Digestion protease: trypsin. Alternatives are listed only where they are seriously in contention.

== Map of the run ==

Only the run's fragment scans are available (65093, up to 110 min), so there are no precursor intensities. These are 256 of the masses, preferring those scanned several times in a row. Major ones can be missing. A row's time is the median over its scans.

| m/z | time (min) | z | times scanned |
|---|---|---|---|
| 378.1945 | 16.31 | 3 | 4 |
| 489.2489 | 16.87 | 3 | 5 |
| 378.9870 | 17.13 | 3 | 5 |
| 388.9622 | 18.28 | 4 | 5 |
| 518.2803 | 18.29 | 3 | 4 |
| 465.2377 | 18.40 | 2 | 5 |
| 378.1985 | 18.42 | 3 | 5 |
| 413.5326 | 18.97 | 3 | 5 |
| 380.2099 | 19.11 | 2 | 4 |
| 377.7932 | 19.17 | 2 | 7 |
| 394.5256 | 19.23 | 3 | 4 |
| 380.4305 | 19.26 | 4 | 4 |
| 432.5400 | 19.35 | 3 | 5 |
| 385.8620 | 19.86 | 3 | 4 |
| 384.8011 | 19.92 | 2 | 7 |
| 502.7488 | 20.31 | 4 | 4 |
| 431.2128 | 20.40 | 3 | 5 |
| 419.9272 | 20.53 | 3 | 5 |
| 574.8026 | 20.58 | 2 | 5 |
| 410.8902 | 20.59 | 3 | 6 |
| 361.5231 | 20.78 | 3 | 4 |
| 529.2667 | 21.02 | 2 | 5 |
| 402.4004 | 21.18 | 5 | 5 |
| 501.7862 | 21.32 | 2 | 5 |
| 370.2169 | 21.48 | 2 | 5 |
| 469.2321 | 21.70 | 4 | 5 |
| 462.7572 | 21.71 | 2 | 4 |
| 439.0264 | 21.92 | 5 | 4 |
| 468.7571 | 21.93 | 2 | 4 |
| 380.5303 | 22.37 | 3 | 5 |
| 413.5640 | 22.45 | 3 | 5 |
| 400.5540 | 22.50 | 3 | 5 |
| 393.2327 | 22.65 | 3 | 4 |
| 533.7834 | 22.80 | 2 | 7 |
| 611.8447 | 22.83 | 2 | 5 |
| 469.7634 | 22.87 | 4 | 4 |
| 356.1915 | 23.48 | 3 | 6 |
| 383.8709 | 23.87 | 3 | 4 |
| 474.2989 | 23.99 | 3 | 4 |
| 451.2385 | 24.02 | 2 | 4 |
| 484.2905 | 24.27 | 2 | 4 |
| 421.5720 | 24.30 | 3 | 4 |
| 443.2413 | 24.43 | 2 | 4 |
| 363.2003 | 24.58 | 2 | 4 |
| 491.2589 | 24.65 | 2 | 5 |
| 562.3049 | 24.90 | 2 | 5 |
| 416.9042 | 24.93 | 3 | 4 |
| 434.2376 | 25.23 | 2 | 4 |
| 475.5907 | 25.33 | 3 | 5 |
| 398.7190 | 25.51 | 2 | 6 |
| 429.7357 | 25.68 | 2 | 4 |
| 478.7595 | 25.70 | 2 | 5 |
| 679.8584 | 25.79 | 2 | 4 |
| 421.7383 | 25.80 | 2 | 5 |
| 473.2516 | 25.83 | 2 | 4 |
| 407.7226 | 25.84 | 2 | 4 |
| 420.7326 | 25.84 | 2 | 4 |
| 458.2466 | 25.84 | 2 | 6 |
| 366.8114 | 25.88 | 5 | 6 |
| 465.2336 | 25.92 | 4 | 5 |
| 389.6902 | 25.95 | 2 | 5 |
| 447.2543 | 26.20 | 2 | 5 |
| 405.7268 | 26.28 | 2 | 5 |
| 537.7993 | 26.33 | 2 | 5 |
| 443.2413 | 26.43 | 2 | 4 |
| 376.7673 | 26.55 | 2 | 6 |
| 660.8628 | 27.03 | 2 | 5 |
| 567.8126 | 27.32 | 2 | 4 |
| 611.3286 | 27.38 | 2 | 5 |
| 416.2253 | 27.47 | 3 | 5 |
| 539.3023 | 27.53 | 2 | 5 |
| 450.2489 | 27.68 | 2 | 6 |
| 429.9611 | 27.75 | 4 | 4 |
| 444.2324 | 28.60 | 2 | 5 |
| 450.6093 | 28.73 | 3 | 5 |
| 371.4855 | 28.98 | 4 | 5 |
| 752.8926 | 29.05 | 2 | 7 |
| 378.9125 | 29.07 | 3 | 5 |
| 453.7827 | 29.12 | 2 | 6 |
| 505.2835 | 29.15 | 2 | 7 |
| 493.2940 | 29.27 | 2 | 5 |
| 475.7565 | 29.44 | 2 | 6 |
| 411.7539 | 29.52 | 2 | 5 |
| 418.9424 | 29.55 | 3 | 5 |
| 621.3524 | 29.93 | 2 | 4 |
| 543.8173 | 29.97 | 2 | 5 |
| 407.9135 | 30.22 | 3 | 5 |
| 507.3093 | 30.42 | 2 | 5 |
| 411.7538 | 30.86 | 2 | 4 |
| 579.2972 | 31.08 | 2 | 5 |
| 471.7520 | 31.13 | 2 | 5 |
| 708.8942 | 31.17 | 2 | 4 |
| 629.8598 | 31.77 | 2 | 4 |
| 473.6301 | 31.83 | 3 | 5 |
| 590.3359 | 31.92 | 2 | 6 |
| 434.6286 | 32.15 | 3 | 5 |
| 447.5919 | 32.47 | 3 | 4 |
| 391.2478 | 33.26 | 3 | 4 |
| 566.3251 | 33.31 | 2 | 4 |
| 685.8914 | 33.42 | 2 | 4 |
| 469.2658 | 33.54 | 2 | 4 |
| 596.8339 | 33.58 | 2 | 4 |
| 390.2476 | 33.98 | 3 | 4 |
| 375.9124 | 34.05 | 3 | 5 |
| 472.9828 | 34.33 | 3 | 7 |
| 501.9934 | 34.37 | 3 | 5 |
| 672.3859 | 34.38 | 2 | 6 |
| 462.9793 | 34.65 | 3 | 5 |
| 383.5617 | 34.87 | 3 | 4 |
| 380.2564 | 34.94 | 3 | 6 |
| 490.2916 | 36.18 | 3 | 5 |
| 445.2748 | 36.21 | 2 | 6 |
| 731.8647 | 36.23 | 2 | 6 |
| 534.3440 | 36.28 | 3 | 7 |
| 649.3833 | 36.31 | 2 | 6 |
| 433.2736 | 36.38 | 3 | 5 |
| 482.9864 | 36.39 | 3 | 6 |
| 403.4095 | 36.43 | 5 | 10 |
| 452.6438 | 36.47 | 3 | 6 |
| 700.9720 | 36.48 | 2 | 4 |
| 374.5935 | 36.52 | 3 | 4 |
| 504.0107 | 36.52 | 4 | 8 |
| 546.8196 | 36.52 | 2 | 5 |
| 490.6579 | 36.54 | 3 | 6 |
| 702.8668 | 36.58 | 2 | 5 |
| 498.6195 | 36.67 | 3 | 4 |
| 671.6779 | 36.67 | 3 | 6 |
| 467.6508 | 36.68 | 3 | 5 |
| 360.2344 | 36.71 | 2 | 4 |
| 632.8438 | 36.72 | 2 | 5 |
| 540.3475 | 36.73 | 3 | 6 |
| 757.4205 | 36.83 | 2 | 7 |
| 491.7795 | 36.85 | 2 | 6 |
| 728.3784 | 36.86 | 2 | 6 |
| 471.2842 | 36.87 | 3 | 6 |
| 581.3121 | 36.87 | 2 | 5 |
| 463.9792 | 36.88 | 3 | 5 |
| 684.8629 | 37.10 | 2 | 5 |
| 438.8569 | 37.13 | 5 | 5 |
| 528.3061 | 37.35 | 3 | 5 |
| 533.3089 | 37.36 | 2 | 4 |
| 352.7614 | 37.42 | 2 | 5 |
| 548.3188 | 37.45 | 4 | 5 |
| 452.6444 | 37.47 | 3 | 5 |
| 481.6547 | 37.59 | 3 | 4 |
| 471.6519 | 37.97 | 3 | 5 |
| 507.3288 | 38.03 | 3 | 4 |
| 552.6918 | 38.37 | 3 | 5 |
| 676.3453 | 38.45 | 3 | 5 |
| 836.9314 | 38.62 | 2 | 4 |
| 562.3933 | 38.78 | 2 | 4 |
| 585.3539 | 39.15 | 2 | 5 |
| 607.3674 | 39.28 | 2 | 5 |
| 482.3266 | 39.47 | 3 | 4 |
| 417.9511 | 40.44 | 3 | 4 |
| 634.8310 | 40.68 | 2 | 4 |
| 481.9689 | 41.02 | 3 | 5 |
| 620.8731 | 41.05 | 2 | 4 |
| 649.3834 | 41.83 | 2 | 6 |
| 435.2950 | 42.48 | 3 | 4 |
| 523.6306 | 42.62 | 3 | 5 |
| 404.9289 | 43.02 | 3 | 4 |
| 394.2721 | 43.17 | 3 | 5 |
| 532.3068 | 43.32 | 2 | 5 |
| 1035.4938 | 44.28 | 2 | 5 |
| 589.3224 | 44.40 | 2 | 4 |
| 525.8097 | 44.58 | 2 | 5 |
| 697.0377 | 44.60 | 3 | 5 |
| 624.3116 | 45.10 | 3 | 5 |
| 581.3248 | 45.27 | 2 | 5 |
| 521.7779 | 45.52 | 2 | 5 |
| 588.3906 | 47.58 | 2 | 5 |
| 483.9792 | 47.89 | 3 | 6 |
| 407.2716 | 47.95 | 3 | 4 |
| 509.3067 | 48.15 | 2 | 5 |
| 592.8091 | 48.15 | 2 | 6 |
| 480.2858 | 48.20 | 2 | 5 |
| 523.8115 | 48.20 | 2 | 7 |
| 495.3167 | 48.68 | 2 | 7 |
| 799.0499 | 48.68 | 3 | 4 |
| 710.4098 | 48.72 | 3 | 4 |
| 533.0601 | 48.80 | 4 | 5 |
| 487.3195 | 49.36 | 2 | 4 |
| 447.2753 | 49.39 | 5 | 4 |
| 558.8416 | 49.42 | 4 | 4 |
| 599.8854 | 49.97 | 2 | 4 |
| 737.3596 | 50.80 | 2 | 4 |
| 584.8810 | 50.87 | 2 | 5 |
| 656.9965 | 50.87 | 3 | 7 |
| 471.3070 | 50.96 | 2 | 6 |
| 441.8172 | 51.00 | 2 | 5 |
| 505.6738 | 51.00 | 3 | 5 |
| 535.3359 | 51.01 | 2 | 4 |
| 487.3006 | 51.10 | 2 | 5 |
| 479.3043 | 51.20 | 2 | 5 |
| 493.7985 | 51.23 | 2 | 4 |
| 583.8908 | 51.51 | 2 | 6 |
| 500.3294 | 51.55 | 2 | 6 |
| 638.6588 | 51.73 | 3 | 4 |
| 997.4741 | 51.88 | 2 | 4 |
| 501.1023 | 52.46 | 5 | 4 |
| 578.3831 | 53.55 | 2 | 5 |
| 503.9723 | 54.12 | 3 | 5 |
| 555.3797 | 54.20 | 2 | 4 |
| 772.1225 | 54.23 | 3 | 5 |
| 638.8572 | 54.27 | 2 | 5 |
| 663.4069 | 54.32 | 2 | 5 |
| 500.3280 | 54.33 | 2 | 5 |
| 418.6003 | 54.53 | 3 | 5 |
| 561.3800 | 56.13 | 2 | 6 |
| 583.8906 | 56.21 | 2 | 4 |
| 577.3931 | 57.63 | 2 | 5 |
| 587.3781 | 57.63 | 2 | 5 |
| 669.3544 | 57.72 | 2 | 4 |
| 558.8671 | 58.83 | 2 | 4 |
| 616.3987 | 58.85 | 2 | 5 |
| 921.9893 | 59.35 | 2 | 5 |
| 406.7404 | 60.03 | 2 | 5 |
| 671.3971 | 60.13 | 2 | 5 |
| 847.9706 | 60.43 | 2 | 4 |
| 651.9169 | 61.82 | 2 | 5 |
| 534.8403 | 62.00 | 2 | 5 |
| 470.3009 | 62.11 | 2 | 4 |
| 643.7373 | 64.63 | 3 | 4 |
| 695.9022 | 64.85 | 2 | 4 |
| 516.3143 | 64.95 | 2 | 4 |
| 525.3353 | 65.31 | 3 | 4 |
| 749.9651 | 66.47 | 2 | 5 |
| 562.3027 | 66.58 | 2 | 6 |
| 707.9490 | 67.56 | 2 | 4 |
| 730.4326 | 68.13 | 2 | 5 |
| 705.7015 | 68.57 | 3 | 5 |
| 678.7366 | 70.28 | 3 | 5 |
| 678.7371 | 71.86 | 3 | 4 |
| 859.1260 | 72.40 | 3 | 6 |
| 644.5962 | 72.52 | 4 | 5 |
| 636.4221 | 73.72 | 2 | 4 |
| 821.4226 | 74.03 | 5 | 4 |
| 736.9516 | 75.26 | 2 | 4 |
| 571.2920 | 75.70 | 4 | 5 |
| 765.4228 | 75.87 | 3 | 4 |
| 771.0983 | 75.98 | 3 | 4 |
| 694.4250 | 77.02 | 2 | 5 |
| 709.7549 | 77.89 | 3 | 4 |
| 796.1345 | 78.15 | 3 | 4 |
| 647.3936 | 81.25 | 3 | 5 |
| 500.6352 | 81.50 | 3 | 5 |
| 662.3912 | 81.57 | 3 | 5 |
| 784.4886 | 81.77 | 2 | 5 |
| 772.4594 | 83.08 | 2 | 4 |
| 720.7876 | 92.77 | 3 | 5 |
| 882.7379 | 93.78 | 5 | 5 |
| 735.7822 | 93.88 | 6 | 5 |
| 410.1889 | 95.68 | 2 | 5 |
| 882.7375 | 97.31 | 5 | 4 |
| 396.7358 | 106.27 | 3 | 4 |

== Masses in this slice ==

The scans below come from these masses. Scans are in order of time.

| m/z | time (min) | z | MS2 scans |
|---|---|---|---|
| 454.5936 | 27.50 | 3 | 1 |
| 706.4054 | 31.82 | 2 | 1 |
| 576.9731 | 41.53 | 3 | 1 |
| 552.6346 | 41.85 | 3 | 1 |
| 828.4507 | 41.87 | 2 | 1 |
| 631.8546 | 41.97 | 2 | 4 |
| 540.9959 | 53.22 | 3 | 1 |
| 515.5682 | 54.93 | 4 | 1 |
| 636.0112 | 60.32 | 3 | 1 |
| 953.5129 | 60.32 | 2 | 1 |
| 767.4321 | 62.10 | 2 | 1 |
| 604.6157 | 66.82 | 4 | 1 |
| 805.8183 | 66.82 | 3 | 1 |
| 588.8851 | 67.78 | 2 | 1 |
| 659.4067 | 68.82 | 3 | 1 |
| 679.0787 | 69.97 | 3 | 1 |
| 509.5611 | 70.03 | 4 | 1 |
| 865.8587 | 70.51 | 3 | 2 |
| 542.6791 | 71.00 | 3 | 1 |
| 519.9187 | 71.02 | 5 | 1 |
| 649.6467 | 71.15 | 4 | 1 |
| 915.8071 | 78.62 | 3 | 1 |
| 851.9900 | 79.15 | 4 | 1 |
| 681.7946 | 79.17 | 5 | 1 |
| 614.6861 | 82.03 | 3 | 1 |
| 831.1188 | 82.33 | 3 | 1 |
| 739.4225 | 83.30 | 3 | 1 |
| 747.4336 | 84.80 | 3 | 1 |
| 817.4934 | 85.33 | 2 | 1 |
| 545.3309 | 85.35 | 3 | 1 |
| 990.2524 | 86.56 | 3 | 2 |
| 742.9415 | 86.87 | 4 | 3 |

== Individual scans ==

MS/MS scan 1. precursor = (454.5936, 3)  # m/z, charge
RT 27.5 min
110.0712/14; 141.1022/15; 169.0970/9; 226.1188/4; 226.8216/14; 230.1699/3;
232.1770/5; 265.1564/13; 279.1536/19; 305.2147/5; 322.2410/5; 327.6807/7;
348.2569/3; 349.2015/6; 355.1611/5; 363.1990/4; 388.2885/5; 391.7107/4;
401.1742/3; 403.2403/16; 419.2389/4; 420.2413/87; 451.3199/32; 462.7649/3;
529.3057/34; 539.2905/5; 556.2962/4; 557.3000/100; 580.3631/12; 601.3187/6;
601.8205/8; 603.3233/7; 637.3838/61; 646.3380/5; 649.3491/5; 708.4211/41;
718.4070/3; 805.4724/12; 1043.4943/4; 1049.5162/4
Ranked matches: {"[TMTpro]-DHPAGEK[TMTpro]": 0.99}
Assignments:
557.3000: b2
420.2413: b1
637.3838: y3
708.4211: y4
529.3057: a2
451.3199: y1
279.1536: b2^2+
403.2403: y5^2+
141.1022: internal PA-CO
110.0712: Imm-H
805.4724: y5
580.3631: y2
169.0970: internal PA
327.6807: b3^2+
305.2147: intact tag
355.1611: internal PAGE
539.2905: b2-H2O
363.1990: b4^2+
226.1188: internal PAG
391.7107: b5^2+
462.7649: y6-H2O^2+

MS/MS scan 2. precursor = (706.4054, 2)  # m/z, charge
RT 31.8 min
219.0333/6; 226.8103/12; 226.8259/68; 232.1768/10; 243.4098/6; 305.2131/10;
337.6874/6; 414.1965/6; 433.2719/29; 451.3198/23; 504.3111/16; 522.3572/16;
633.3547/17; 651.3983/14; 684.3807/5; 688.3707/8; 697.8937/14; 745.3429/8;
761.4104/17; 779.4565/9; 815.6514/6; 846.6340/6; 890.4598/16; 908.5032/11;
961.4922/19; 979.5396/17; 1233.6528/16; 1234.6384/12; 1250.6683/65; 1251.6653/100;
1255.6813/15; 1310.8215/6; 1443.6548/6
Ranked matches: {"[TMTpro]-QAQ[Deamidated]QEAK[TMTpro]": 0.99}
Assignments:
433.2719: b1
451.3198: y1
961.4922: b6
761.4104: b4
633.3547: b3
979.5396: y6
522.3572: y2
890.4598: b5
504.3111: b2
697.8937: parent-NH3^2+
651.3983: y3
908.5032: y5
305.2131: intact tag
779.4565: y4

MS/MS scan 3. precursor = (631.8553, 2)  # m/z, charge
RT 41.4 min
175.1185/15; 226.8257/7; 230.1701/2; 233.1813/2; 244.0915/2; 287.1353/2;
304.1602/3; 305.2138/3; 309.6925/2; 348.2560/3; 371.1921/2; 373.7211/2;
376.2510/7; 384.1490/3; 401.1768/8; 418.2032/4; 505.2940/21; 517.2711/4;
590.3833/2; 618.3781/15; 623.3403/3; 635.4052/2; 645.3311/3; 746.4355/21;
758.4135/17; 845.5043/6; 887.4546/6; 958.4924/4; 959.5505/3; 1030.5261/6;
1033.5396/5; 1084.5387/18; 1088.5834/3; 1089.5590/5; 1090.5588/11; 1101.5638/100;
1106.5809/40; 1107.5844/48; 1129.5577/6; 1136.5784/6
Ranked matches: {"[TMTpro]-AEIQVNER": 0.99}
Assignments:
505.2940: b2
746.4355: b4
758.4135: y6
175.1185: y1
618.3781: b3
401.1768: y3-NH3
376.2510: b1
887.4546: y7
845.5043: b5
418.2032: y3
517.2711: y4
304.1602: y2
1088.5834: b7
959.5505: b6
645.3311: y5
623.3403: parent-NH3^2+
348.2560: a1
305.2138: intact tag
590.3833: a3
287.1353: y2-NH3
371.1921: internal EIQ

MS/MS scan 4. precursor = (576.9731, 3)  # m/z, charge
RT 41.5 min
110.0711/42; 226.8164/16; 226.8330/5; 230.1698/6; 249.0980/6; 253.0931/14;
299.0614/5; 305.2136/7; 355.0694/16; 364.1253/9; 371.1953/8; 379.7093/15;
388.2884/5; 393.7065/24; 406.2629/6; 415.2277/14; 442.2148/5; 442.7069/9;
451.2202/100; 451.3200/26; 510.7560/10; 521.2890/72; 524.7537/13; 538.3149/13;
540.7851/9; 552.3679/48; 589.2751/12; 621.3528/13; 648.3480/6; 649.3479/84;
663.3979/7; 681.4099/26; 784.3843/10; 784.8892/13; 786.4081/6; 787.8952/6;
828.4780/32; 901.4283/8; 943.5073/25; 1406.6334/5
Ranked matches: {"[TMTpro]-TDQHDFETK[TMTpro]": 0.99}
Assignments:
451.2202: b5^2+
649.3479: b3
521.2890: b2
552.3679: y2
110.0711: Imm-H
828.4780: y4
451.3200: y1
681.4099: y3
943.5073: y5
393.7065: b4^2+
253.0931: internal HD
621.3528: a3
524.7537: b6^2+
589.2751: b7^2+
540.7851: y6^2+
442.7069: b5-NH3^2+
901.4283: b5
663.3979: y3-H2O
305.2136: intact tag
786.4081: b4
406.2629: b1
442.2148: b5-H2O^2+

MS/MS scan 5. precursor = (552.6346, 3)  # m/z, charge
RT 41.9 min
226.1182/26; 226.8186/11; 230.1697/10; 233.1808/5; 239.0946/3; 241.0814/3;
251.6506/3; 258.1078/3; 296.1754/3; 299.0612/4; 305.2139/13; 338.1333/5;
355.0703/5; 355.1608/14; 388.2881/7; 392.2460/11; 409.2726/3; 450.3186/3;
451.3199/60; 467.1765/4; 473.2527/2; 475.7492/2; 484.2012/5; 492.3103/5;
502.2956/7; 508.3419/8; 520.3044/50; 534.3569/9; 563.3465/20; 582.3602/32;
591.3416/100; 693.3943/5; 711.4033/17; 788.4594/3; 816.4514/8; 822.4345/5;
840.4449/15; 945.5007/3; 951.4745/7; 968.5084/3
Ranked matches: {"[TMTpro]-SQAPQEEMK[TMTpro]": 0.99}
Assignments:
591.3416: b3
451.3199: y1
520.3044: b2
582.3602: y2
226.1182: internal PQ
563.3465: a3
711.4033: y3
840.4449: y4
355.1608: internal PQE
305.2139: intact tag
392.2460: b1
816.4514: b5
502.2956: b2-H2O
951.4745: y5-NH3
822.4345: y4-H2O
484.2012: internal PQEE
693.3943: y3-H2O
492.3103: a2
258.1078: internal QE
945.5007: b6
968.5084: y5
788.4594: a5
475.7492: y5-H2O^2+

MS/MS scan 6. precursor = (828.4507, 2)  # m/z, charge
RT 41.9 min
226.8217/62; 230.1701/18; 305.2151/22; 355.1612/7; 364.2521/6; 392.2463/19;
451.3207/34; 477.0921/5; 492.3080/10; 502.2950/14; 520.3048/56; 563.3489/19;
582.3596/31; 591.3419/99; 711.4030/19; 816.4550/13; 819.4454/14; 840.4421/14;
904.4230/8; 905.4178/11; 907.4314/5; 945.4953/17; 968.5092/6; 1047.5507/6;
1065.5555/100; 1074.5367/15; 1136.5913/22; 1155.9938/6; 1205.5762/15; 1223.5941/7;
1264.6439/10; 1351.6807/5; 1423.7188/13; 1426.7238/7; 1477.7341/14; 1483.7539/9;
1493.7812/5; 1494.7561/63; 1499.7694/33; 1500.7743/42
Same neutral mass as scan 5, at another charge and at about the same time. Recurring here: that scan's b3, b5, b6, y1, y2, y3, y4 and y5.
Ranked matches: {"[TMTpro]-SQAPQEEMK[TMTpro]": 0.99}
Assignments:
1065.5555: y6
591.3419: b3
520.3048: b2
451.3207: y1
582.3596: y2
1136.5913: y7
305.2151: intact tag
711.4030: y3
563.3489: a3
392.2463: b1
945.4953: b6
1205.5762: b8
1074.5367: b7
819.4454: parent-H2O^2+
502.2950: b2-H2O
840.4421: y4
816.4550: b5
492.3080: a2
1264.6439: y8
355.1612: internal PQE
1047.5507: y6-H2O
968.5092: y5
364.2521: a1

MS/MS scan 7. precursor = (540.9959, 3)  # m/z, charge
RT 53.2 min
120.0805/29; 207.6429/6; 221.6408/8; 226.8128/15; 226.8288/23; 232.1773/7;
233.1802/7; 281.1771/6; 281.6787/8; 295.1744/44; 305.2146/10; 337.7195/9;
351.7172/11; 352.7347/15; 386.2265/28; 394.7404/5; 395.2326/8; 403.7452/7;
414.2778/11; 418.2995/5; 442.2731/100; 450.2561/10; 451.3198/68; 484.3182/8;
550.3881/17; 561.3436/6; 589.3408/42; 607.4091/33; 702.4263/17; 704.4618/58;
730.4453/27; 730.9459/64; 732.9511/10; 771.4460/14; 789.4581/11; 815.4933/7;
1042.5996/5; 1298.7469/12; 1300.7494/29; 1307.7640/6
Ranked matches: {"[TMTpro]-HFLSQPGVK[TMTpro]": 0.99}
Assignments:
442.2731: b1
451.3198: y1
704.4618: y4
295.1744: b2^2+
589.3408: b2
607.4091: y3
120.0805: Imm-F
386.2265: b4-H2O^2+
550.3881: y2
702.4263: b3
352.7347: y4^2+
771.4460: b4-H2O
414.2778: a1
351.7172: b3^2+
789.4581: b4
450.2561: b5-H2O^2+
305.2146: intact tag
395.2326: b4^2+
221.6408: b1^2+
815.4933: y5-NH3
561.3436: a2

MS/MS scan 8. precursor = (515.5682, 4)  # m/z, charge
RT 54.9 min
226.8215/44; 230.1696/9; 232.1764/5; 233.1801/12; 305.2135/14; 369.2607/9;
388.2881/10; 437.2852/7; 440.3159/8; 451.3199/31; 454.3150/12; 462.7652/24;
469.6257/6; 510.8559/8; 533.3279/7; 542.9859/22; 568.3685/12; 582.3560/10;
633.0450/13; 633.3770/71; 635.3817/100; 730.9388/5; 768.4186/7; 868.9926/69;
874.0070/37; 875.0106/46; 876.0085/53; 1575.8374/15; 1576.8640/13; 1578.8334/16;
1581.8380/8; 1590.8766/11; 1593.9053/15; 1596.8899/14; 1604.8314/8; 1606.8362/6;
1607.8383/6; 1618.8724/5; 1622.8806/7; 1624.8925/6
Ranked matches: {"[TMTpro]-K[TMTpro]GLLDRDAMK[TMTpro]": 0.99}
Assignments:
635.3817: y3-H2O
451.3199: y1
462.7652: y5^2+
305.2135: intact tag
568.3685: b5^2+
454.3150: b3^2+
582.3560: y2
369.2607: b1^2+
510.8559: b4^2+
768.4186: y4
469.6257: b7^3+
730.9388: b8-NH3^2+

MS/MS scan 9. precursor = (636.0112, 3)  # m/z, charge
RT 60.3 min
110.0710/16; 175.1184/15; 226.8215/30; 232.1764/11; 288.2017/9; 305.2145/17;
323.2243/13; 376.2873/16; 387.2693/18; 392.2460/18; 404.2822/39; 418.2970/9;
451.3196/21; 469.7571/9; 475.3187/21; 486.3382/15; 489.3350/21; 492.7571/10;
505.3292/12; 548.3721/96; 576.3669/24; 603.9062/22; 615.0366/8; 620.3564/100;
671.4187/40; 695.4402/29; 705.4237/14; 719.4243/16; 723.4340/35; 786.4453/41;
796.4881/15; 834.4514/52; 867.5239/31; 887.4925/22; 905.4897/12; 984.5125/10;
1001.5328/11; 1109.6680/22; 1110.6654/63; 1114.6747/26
Ranked matches: {"[TMTpro]-SLDVDANTN[Deamidated]GQVVIR": 0.99}
Assignments:
620.3564: b3
834.4514: b5
786.4453: y7
671.4187: y6
887.4925: y8
392.2460: b1
387.2693: y3
305.2145: intact tag
719.4243: b4
486.3382: y4
175.1184: y1
505.3292: b2
905.4897: b6
1001.5328: y9
492.7571: y9-NH3^2+
984.5125: y9-NH3
288.2017: y2

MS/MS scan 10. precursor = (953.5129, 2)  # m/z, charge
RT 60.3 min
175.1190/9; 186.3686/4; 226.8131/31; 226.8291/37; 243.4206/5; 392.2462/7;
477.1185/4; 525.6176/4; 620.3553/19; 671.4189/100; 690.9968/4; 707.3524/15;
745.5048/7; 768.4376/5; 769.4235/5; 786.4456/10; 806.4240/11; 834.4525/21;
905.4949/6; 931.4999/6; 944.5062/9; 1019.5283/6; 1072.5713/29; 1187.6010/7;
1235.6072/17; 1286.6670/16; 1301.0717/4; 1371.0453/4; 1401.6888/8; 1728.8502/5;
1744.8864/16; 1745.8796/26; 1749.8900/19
The same neutral mass as scan 9, in a different charge state and at about the same time. Shared peaks include scan 9's b1, b3, b5, b6, y1, y6 and y7.
Ranked matches: {"[TMTpro]-SLDVDANTN[Deamidated]GQVVIR": 0.99}
Assignments:
671.4189: y6
1072.5713: y10
834.4525: b5
620.3553: b3
1235.6072: b9
1286.6670: y12
786.4456: y7
944.5062: parent-H2O^2+
175.1190: y1
1401.6888: y13
392.2462: b1
1187.6010: y11
905.4949: b6
1019.5283: b7
769.4235: y7-NH3

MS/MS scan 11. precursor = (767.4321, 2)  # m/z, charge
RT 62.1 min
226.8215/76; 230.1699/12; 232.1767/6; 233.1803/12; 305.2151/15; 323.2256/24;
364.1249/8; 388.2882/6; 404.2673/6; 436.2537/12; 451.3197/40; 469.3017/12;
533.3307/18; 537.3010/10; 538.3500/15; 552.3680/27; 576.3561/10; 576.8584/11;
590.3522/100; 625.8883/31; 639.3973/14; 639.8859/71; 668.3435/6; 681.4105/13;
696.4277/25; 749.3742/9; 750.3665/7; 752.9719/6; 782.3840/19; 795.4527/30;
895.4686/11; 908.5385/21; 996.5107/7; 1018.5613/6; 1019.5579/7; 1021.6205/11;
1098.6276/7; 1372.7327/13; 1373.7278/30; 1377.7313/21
Ranked matches: {"[TMTpro]-MTMNITSK[TMTpro]": 0.99}
Assignments:
451.3197: y1
782.3840: b4
305.2151: intact tag
538.3500: y2
639.3973: y3
436.2537: b1
895.4686: b5
537.3010: b2
996.5107: b6
668.3435: b3

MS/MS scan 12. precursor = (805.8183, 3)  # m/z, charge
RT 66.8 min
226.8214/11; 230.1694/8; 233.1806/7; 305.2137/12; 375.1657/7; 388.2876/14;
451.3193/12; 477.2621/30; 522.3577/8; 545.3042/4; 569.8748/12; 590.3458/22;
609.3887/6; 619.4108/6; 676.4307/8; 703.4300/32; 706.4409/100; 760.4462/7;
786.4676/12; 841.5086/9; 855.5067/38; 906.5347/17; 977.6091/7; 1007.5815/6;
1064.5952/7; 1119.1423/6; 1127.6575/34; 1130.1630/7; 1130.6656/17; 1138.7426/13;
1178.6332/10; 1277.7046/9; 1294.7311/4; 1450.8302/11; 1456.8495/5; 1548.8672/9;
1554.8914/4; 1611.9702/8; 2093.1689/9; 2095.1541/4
Ranked matches: {"[TMTpro]-GDILTPYNVK[TMTpro]PSAK[TMTpro]": 0.99}
Assignments:
706.4409: y4
855.5067: b10^2+
703.4300: b4
477.2621: b2
590.3458: b3
906.5347: internal PYNVK[TMTpro]
1138.7426: y5
786.4676: b5-H2O
451.3193: y1
305.2137: intact tag
569.8748: y5^2+
1178.6332: b8
1277.7046: b9
1611.9702: y9
522.3577: y2
676.4307: y7^2+
375.1657: internal PYN
1064.5952: b7
619.4108: y6^2+
609.3887: y3

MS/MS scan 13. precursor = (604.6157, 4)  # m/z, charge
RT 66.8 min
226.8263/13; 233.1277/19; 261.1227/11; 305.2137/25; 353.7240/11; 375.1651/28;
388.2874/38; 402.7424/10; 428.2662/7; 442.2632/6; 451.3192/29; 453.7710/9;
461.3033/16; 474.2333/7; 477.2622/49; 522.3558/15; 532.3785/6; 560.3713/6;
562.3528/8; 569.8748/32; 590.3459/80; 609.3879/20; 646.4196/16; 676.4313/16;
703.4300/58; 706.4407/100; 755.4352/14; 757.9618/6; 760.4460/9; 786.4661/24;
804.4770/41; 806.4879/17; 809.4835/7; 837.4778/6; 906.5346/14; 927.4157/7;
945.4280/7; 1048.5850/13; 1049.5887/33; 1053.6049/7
The same neutral mass as scan 12, at another charge and at about the same time. Recurring here: scan 12's b3, b4, y1, y2, y3, y4, y5^2+ and y7^2+.
Ranked matches: {"[TMTpro]-GDILTPYNVK[TMTpro]PSAK[TMTpro]": 0.99}
Assignments:
706.4407: y4
590.3459: b3
703.4300: b4
477.2622: b2
804.4770: b5
569.8748: y5^2+
451.3192: y1
375.1651: internal PYN
305.2137: intact tag
786.4661: b5-H2O
609.3879: y3
233.1277: internal PY-CO
806.4879: y9^2+
646.4196: internal NVK[TMTpro]
676.4313: y7^2+
522.3558: y2
906.5346: internal PYNVK[TMTpro]
353.7240: y4^2+
261.1227: internal PY
562.3528: a3
809.4835: internal YNVK[TMTpro]
474.2333: internal PYNV
757.9618: y8^2+
532.3785: internal VK[TMTpro]

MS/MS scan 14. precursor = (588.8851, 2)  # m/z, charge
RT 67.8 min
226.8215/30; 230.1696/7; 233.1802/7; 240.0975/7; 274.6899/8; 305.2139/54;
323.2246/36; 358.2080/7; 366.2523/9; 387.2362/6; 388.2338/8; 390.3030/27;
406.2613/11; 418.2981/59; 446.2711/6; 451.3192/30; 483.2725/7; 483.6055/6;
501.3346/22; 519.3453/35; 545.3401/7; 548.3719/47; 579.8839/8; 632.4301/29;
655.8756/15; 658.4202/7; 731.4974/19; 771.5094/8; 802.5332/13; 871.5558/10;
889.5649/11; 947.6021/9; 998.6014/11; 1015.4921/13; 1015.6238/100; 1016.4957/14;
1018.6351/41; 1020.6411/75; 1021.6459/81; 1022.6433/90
Ranked matches: {"[TMTpro]-TLIVASIR": 0.99}
Assignments:
305.2139: intact tag
519.3453: b2
632.4301: b3
501.3346: b2-H2O
731.4974: b4
802.5332: b5
889.5649: b6
406.2613: b1
871.5558: b6-H2O
771.5094: y7
579.8839: parent-H2O^2+
358.2080: y3-NH3
545.3401: y5
658.4202: y6
446.2711: y4

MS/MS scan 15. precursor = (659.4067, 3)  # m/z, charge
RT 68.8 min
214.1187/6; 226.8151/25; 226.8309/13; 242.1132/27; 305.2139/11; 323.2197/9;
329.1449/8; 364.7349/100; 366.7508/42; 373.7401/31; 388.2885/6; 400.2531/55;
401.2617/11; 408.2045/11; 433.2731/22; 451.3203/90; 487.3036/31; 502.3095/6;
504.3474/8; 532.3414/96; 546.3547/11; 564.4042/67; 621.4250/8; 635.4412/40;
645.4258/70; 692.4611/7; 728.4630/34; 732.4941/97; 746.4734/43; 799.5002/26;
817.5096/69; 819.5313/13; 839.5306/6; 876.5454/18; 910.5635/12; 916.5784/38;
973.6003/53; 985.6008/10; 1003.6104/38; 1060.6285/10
Ranked matches: {"[TMTpro]-GAVITAVSPGSPALK[TMTpro]": 0.99}
Assignments:
732.4941: y4
532.3414: b3
451.3203: y1
645.4258: b4
817.5096: b6
564.4042: y2
973.6003: y7
746.4734: b5
366.7508: y4^2+
635.4412: y3
916.5784: b7
1003.6104: b8
728.4630: b5-H2O
487.3036: y7^2+
242.1132: internal SPG
799.5002: b6-H2O
433.2731: b2
876.5454: y6
819.5313: y5
401.2617: y5-H2O^2+
305.2139: intact tag
1060.6285: y8
985.6008: b8-H2O
504.3474: a3
329.1449: internal SPGS

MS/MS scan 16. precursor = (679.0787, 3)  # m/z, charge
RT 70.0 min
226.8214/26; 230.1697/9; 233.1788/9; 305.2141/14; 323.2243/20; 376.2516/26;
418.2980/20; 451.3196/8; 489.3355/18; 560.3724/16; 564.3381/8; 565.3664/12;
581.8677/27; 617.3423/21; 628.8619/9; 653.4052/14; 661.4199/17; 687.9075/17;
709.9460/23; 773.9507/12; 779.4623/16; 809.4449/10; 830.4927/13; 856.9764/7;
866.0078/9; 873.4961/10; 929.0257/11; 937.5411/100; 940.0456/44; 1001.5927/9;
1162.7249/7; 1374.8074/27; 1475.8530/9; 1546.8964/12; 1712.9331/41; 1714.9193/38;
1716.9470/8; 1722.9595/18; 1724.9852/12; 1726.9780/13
Ranked matches: {"[TMTpro]-AIATPDK[TMTpro]LPMTIR": 0.99}
Assignments:
581.8677: y7^2+
1374.8074: y9
376.2516: b1
709.9460: b8^2+
617.3423: y5
489.3355: b2
661.4199: b4
687.9075: y9^2+
560.3724: b3
305.2141: intact tag
653.4052: b7^2+
830.4927: y12^2+
773.9507: y11^2+
1546.8964: y11
873.4961: b6
866.0078: b11-NH3^2+
1475.8530: y10
1162.7249: y7

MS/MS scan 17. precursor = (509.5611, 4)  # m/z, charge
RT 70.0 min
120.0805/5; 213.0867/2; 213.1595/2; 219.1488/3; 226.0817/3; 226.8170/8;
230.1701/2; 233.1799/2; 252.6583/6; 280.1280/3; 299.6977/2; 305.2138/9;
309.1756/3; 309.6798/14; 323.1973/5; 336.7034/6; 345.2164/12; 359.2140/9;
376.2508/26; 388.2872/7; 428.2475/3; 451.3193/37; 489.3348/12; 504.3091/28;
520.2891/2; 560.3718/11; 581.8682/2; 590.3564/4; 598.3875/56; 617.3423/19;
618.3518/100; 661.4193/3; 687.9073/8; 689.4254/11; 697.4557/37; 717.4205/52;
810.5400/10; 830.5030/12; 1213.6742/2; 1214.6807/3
The same neutral mass as scan 16, at another charge and at about the same time. The peaks in common include scan 16's b1, b2, b3, b4, y5, y7^2+ and y9^2+.
Ranked matches: {"[TMTpro]-AIATPDK[TMTpro]LPMTIR": 0.99}
Assignments:
376.2508: b1
617.3423: y5
489.3348: b2
560.3718: b3
305.2138: intact tag
687.9073: y9^2+
309.1756: y5^2+
661.4193: b4
520.2891: y4
581.8682: y7^2+
Further peaks fit a co-eluting peptide: [TMTpro]-AQNVIVFK[TMTpro]/3 at m/z 509.66, with y1 451.3193, b2 504.3091, y2 598.3875, b3 618.3518, y3 697.4557, b4 717.4205, y4 810.5400, b5 830.5030

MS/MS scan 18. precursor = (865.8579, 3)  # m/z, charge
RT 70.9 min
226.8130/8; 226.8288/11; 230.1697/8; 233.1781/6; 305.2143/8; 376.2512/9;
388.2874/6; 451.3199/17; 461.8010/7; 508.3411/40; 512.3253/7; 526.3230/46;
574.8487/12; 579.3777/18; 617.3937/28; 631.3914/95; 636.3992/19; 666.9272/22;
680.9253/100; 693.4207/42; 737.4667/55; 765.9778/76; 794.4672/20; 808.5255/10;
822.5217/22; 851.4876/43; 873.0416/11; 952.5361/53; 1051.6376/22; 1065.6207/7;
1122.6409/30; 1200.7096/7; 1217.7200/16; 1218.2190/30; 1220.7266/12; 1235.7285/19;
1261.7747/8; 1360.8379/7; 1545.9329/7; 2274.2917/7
Ranked matches: {"[TMTpro]-ANK[TMTpro]EPLVLGITGTGGAGK[TMTpro]": 0.99}
Assignments:
680.9253: b7^2+
631.3914: b6^2+
765.9778: b9^2+
737.4667: b8^2+
952.5361: y8
526.3230: b4^2+
851.4876: y7
693.4207: y5
508.3411: y2
1122.6409: y10
1051.6376: b4
822.5217: b10^2+
794.4672: y6
636.3992: y4
1235.7285: y11
579.3777: y3
451.3199: y1
1217.7200: y11-H2O
574.8487: b5^2+
873.0416: b11^2+
376.2512: b1
305.2143: intact tag
1261.7747: b6
1065.6207: y9
1360.8379: b7
461.8010: b3^2+

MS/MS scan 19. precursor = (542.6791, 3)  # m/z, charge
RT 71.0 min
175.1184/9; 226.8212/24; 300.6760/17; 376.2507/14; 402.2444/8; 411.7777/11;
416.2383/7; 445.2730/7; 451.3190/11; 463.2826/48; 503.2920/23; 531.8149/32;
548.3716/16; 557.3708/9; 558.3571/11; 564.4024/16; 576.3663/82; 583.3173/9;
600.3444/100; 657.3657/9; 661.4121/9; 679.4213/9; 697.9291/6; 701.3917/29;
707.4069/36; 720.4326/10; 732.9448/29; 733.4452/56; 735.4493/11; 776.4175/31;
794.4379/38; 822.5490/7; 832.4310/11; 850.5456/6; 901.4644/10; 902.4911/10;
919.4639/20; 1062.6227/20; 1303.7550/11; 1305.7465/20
Ranked matches: {"[TMTpro]-RLYLPDIK[TMTpro]": 0.90}
Assignments:
531.8149: b6^2+
1062.6227: b6
564.4024: y2
451.3190: y1
720.4326: b3-NH3
557.3708: b2-NH3
661.4121: y3-H2O
822.5490: a4
850.5456: b4

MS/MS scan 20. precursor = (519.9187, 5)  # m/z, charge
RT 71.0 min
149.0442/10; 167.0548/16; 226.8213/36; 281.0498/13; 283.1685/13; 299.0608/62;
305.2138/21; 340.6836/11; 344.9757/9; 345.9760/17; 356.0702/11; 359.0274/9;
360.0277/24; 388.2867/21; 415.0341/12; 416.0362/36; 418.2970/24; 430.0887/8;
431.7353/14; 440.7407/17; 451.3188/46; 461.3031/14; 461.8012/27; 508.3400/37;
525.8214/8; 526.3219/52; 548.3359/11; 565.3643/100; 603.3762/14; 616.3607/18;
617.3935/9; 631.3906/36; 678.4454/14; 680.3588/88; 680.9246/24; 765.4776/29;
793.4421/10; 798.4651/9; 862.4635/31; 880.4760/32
Same neutral mass as scan 18, at another charge and at about the same time. Recurring here: scan 18's b3^2+, b4^2+, b6^2+, b7^2+, y1 and y2.
Ranked matches: {"[TMTpro]-ANK[TMTpro]EPLVLGITGTGGAGK[TMTpro]": 0.90}
Assignments:
526.3219: b4^2+
451.3188: y1
508.3400: y2
631.3906: b6^2+
461.8012: b3^2+
680.9246: b7^2+
305.2138: intact tag
Further peaks fit a co-eluting peptide: [TMTpro]-LM[Oxidation]DLSINK[TMTpro]/3 at m/z 519.98, with y2 565.3643, y3 678.4454, b3 680.3588, y4 765.4776, b4 793.4421, b5 880.4760

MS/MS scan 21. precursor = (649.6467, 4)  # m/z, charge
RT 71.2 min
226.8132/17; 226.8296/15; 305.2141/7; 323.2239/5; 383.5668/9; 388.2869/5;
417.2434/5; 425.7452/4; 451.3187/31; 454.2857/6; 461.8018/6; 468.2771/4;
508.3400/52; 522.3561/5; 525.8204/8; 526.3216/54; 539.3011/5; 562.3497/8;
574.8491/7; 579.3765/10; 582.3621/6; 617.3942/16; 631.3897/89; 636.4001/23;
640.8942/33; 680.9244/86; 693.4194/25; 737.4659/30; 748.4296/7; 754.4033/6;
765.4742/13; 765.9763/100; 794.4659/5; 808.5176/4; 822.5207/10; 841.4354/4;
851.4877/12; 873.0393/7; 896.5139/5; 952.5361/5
Same neutral mass as scan 20, in a different charge state and at about the same time. Recurring here: that scan's b3^2+, b4^2+, b6^2+, b7^2+, y1 and y2.
Ranked matches: {"[TMTpro]-ANK[TMTpro]EPLVLGITGTGGAGK[TMTpro]": 0.99}
Assignments:
765.9763: b9^2+
631.3897: b6^2+
680.9244: b7^2+
526.3216: b4^2+
508.3400: y2
451.3187: y1
737.4659: b8^2+
693.4194: y5
636.4001: y4
851.4877: y7
822.5207: b10^2+
579.3765: y3
562.3497: y3-NH3
305.2141: intact tag
574.8491: b5^2+
873.0393: b11^2+
461.8018: b3^2+
417.2434: y7-H2O^2+
794.4659: y6
952.5361: y8

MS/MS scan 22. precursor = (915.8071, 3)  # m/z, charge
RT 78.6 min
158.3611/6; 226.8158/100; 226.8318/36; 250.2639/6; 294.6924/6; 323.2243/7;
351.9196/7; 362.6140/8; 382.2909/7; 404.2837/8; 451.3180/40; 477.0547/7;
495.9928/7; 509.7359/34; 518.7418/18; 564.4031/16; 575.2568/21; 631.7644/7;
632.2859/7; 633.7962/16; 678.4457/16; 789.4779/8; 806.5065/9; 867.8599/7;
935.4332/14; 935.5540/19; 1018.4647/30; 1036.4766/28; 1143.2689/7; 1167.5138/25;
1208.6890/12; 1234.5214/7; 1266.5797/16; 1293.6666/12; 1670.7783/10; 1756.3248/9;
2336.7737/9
Ranked matches: {"[TMTpro]-VDDDGETMVVTASSVEQNLK[TMTpro]": 0.99}
Assignments:
451.3180: y1
1018.4647: b7-H2O
1036.4766: b7
1167.5138: b8
935.5540: y5
564.4031: y2
1266.5797: b9
678.4457: y3
935.4332: b6
1208.6890: y8
806.5065: y4
789.4779: y4-NH3
404.2837: b1

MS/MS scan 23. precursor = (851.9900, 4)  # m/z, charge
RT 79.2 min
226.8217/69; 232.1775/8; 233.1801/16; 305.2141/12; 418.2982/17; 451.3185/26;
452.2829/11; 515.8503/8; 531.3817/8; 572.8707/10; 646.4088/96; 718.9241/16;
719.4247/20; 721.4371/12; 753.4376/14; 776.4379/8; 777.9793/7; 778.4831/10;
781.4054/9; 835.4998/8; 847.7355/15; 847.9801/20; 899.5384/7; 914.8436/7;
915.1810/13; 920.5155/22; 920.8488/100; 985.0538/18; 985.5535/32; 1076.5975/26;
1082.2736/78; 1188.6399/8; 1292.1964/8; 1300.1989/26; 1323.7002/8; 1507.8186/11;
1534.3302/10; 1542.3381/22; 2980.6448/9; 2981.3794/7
Ranked matches: {"[TMTpro]-LLDTRPAIGTVLNQGDYENFK[TMTpro]K[TMTpro]": 0.99}
Assignments:
646.4088: b3
985.5535: b21^3+
451.3185: y1
920.5155: y19^3+
719.4247: y6^2+ iso1
847.9801: parent-NH3^4+ iso1
985.0538: b16^2+
418.2982: b1
718.9241: y6^2+
847.7355: parent-NH3^4+
305.2141: intact tag
721.4371: b11^2+
452.2829: b5^2+
572.8707: y4^2+
778.4831: b12^2+ iso1
515.8503: y3^2+
776.4379: y7^2+
531.3817: b2
777.9793: b12^2+

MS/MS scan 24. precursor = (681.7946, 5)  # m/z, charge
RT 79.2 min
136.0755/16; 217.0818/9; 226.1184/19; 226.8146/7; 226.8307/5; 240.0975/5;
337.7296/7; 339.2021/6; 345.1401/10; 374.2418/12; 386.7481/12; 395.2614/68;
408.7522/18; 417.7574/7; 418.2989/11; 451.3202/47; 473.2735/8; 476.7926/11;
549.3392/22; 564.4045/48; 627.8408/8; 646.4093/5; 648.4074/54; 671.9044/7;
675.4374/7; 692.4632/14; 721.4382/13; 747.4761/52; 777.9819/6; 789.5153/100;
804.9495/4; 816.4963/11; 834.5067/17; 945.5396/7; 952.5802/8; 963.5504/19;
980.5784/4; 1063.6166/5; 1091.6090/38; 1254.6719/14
Same neutral mass as scan 23, in a different charge state and at about the same time. Recurring here: scan 23's b1, b3, b11^2+, b12^2+ and y1.
Ranked matches: {"[TMTpro]-LLDTRPAIGTVLNQGDYENFK[TMTpro]K[TMTpro]": 0.90}
Assignments:
451.3202: y1
136.0755: Imm-Y
721.4382: b11^2+
418.2989: b1
671.9044: b10^2+
777.9819: b12^2+
646.4093: b3
804.9495: y8^2+
Further peaks fit a co-eluting peptide: [TMTpro]-LMVVSEQYPQLK[TMTpro]/3 at m/z 681.73, with b2 549.3392, y2 564.4045, b3 648.4074, y3 692.4632, b4 747.4761, y4 789.5153, b5 834.5067, y5 952.5802, b6 963.5504, b7 1091.6090, b8 1254.6719

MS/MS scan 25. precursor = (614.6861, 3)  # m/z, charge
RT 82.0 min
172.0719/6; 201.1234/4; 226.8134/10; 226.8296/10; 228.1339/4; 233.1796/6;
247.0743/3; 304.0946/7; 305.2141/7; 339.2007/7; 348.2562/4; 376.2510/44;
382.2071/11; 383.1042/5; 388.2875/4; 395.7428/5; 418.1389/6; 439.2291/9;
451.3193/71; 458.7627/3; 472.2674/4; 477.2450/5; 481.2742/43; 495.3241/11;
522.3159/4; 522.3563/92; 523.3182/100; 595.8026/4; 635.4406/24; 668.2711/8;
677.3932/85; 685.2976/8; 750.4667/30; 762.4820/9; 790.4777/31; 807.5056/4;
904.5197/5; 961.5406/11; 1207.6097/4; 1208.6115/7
Ranked matches: {"[TMTpro]-AFPGLNGMDLAK[TMTpro]": 0.99}
Assignments:
523.3182: b2
522.3563: y2
677.3932: b4
451.3193: y1
376.2510: b1
790.4777: b5
750.4667: y4
635.4406: y3
495.3241: a2
382.2071: internal PGLN
961.5406: b7
439.2291: internal PGLNG
762.4820: a5
304.0946: internal GMD
305.2141: intact tag
418.1389: internal NGMD
172.0719: internal NG
904.5197: b6
348.2562: a1
1207.6097: b9
228.1339: internal LN
247.0743: internal MD

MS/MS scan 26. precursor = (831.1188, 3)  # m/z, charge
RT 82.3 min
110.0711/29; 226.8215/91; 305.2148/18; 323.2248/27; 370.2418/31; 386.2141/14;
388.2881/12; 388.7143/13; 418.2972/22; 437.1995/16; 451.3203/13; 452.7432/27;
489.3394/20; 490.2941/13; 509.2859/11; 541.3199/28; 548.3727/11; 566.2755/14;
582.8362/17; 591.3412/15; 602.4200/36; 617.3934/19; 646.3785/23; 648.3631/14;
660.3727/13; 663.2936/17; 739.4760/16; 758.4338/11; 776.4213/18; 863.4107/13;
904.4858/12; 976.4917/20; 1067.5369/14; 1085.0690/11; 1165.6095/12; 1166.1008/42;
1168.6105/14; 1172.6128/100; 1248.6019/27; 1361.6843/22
Ranked matches: {"[TMTpro]-IAIHLNDTHPVLSIPEMMR": 0.99}
Assignments:
1172.6128: y10
602.4200: b3
370.2418: b4^2+
110.0711: Imm-H
541.3199: b7^2+
418.2972: b1
976.4917: y8
489.3394: b2
305.2148: intact tag
663.2936: y5
582.8362: b8-H2O^2+
739.4760: b4
437.1995: y3
660.3727: b9^2+
863.4107: y7
758.4338: b11^2+

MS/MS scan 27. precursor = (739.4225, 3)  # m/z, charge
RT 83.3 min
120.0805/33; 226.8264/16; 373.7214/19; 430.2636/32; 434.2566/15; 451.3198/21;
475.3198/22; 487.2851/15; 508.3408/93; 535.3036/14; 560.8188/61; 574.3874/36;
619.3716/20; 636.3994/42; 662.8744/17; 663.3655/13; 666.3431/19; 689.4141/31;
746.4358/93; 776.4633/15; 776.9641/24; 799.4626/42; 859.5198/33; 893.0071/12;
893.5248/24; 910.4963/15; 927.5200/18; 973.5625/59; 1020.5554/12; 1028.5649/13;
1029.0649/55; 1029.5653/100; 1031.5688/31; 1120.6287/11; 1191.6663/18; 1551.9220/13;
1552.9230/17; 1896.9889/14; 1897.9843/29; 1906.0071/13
Ranked matches: {"[TMTpro]-ERVGYHAGQHIRFAIR as its M+2 isotope": 0.30, "something unlisted": 0.70}
Assignments:
746.4358: b4
120.0805: Imm-F
689.4141: b3
373.7214: b4^2+
1020.5554: b15^2+

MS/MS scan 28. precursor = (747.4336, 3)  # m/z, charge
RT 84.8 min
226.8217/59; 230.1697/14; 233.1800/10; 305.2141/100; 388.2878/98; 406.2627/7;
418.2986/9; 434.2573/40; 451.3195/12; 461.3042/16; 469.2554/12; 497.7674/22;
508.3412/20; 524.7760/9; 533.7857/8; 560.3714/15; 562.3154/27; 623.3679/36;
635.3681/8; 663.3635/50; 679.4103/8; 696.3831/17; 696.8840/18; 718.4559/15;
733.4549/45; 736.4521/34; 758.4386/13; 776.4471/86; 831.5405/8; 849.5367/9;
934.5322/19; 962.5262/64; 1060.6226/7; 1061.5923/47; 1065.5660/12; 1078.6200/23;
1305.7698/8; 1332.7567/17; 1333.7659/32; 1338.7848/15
Ranked matches: {"[TMTpro]-INFSNGGAVNLILN[Deamidated]GK[TMTpro]": 0.90}
Assignments:
305.2141: intact tag
623.3679: y3
736.4521: y4
508.3412: y2
451.3195: y1
1065.5660: b8
849.5367: y5
418.2986: b1
679.4103: b3

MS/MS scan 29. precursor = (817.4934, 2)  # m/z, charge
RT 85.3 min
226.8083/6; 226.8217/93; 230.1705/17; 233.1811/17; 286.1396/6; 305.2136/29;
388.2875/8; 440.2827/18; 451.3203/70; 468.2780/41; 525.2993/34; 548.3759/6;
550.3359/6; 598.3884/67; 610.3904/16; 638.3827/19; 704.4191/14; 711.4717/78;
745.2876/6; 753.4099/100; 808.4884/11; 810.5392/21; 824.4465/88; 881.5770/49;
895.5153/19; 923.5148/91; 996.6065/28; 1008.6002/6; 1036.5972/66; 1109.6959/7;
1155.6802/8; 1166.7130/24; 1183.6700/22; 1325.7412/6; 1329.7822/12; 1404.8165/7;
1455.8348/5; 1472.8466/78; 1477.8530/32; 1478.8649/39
Ranked matches: {"[TMTpro]-YGIDAVLFK[TMTpro]": 0.99}
Assignments:
753.4099: b4
923.5148: b6
824.4465: b5
711.4717: y3
451.3203: y1
598.3884: y2
1036.5972: b7
881.5770: y5
468.2780: b1
525.2993: b2
305.2136: intact tag
996.6065: y6
1166.7130: y8
1183.6700: b8
810.5392: y4
638.3827: b3
895.5153: a6
440.2827: a1
610.3904: a3
808.4884: parent-H2O^2+
1155.6802: a8
1109.6959: y7
286.1396: internal GID
1008.6002: a7

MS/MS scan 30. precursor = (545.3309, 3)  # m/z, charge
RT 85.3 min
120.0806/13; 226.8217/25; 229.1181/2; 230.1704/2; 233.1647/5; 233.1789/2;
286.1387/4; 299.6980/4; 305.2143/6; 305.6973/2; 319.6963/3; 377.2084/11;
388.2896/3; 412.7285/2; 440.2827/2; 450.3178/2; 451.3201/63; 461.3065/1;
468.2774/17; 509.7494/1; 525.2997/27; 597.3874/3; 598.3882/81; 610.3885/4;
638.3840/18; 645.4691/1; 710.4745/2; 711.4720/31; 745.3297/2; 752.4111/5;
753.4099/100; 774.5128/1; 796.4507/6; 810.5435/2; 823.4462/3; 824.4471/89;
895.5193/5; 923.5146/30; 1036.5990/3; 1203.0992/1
Same neutral mass as scan 29, in a different charge state and at about the same time. Shared peaks include scan 29's b4, b5, b6, b7, y1, y2, y3 and y4.
Ranked matches: {"[TMTpro]-YGIDAVLFK[TMTpro]": 0.99}
Assignments:
753.4099: b4
824.4471: b5
598.3882: y2
451.3201: y1
711.4720: y3
923.5146: b6
525.2997: b2
638.3840: b3
468.2774: b1
120.0806: Imm-F
796.4507: a5
305.2143: intact tag
895.5193: a6
286.1387: internal GID
610.3885: a3
299.6980: y2^2+
1036.5990: b7
229.1181: internal ID
440.2827: a1
810.5435: y4

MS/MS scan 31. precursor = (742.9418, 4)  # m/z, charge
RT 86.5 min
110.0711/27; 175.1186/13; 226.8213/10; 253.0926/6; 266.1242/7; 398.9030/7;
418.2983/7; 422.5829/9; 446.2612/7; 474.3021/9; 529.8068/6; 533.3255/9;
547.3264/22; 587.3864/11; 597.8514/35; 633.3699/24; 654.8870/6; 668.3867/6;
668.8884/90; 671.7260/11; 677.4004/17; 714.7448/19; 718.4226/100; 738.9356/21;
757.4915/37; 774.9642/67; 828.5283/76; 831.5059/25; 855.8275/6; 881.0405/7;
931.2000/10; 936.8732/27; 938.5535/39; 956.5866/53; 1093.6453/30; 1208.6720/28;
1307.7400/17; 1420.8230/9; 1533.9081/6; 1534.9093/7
Ranked matches: {"[TMTpro]-LDK[TMTpro]NDAAVLLVDHQAGLLSLVR": 0.99}
Assignments:
718.4226: b8^2+
668.8884: b7^2+
828.5283: y8
774.9642: b9^2+
956.5866: y9
938.5535: b12^2+
757.4915: y7
597.8514: b5^2+
1093.6453: y10
1208.6720: y11
110.0711: Imm-H
831.5059: b10^2+
633.3699: b6^2+
547.3264: y10^2+
1307.7400: y12
175.1186: y1
587.3864: y5
671.7260: b13^3+
533.3255: b2
1420.8230: y13
474.3021: y4
266.1242: internal HQ
1534.9093: y14 iso1
418.2983: b1
881.0405: b11^2+
253.0926: internal DH
1533.9081: y14

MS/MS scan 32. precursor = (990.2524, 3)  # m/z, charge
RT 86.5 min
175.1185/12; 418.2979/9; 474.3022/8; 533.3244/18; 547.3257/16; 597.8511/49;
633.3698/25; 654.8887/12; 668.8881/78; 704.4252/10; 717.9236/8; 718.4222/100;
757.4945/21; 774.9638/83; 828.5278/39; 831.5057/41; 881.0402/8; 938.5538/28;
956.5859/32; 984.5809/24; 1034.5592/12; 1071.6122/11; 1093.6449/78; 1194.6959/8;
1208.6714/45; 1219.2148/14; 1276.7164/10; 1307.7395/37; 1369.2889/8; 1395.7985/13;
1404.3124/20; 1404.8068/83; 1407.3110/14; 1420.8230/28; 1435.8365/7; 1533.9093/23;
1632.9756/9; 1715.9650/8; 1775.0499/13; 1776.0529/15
The same neutral mass as scan 31, in a different charge state and at about the same time. Recurring here: scan 31's y8, y9, y10, y10^2+, y11, y12, y13 and y14.
Ranked matches: {"[TMTpro]-LDK[TMTpro]NDAAVLLVDHQAGLLSLVR": 0.99}
Assignments:
718.4222: b8^2+
774.9638: b9^2+
668.8881: b7^2+
1093.6449: y10
597.8511: b5^2+
1208.6714: y11
831.5057: b10^2+
828.5278: y8
1307.7395: y12
956.5859: y9
938.5538: b12^2+
1420.8230: y13
633.3698: b6^2+
984.5809: parent-NH3^3+
1533.9093: y14
757.4945: y7
533.3244: b2
547.3257: y10^2+
1776.0529: y17 iso1
1775.0499: y17
175.1185: y1
418.2979: b1
1632.9756: y15
474.3022: y4
1194.6959: b5
881.0402: b11^2+
1435.8365: b8

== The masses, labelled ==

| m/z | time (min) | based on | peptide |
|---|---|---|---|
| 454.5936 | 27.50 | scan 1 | [TMTpro]-DHPAGEK[TMTpro] |
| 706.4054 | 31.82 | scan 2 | [TMTpro]-QAQ[Deamidated]QEAK[TMTpro] |
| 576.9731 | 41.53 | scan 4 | [TMTpro]-TDQHDFETK[TMTpro] |
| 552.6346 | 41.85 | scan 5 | [TMTpro]-SQAPQEEMK[TMTpro] |
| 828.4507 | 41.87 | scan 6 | [TMTpro]-SQAPQEEMK[TMTpro] |
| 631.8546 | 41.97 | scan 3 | [TMTpro]-AEIQVNER |
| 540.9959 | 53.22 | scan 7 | [TMTpro]-HFLSQPGVK[TMTpro] |
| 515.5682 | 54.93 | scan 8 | [TMTpro]-K[TMTpro]GLLDRDAMK[TMTpro] |
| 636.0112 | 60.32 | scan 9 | [TMTpro]-SLDVDANTN[Deamidated]GQVVIR |
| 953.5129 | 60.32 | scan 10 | [TMTpro]-SLDVDANTN[Deamidated]GQVVIR |
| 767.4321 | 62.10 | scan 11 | [TMTpro]-MTMNITSK[TMTpro] |
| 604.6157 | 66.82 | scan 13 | [TMTpro]-GDILTPYNVK[TMTpro]PSAK[TMTpro] |
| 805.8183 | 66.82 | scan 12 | [TMTpro]-GDILTPYNVK[TMTpro]PSAK[TMTpro] |
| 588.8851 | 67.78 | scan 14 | [TMTpro]-TLIVASIR |
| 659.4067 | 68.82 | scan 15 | [TMTpro]-GAVITAVSPGSPALK[TMTpro] |
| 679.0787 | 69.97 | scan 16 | [TMTpro]-AIATPDK[TMTpro]LPMTIR |
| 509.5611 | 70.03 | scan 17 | [TMTpro]-AIATPDK[TMTpro]LPMTIR |
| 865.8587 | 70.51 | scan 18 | [TMTpro]-ANK[TMTpro]EPLVLGITGTGGAGK[TMTpro] |
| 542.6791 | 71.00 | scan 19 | [TMTpro]-RLYLPDIK[TMTpro] |
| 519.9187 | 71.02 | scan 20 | [TMTpro]-ANK[TMTpro]EPLVLGITGTGGAGK[TMTpro] |
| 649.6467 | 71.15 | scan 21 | [TMTpro]-ANK[TMTpro]EPLVLGITGTGGAGK[TMTpro] |
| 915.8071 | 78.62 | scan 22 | [TMTpro]-VDDDGETMVVTASSVEQNLK[TMTpro] |
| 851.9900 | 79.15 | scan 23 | [TMTpro]-LLDTRPAIGTVLNQGDYENFK[TMTpro]K[TMTpro] |
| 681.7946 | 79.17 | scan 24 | [TMTpro]-LLDTRPAIGTVLNQGDYENFK[TMTpro]K[TMTpro] |
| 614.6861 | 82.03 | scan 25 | [TMTpro]-AFPGLNGMDLAK[TMTpro] |
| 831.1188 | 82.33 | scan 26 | [TMTpro]-IAIHLNDTHPVLSIPEMMR |
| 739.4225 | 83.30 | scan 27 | [TMTpro]-ERVGYHAGQHIRFAIR as its M+2 isotope (only a guess) |
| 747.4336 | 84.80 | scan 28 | [TMTpro]-INFSNGGAVNLILN[Deamidated]GK[TMTpro] |
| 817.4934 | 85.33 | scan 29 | [TMTpro]-YGIDAVLFK[TMTpro] |
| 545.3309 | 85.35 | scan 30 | [TMTpro]-YGIDAVLFK[TMTpro] |
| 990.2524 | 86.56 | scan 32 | [TMTpro]-LDK[TMTpro]NDAAVLLVDHQAGLLSLVR |
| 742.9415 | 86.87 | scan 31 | [TMTpro]-LDK[TMTpro]NDAAVLLVDHQAGLLSLVR |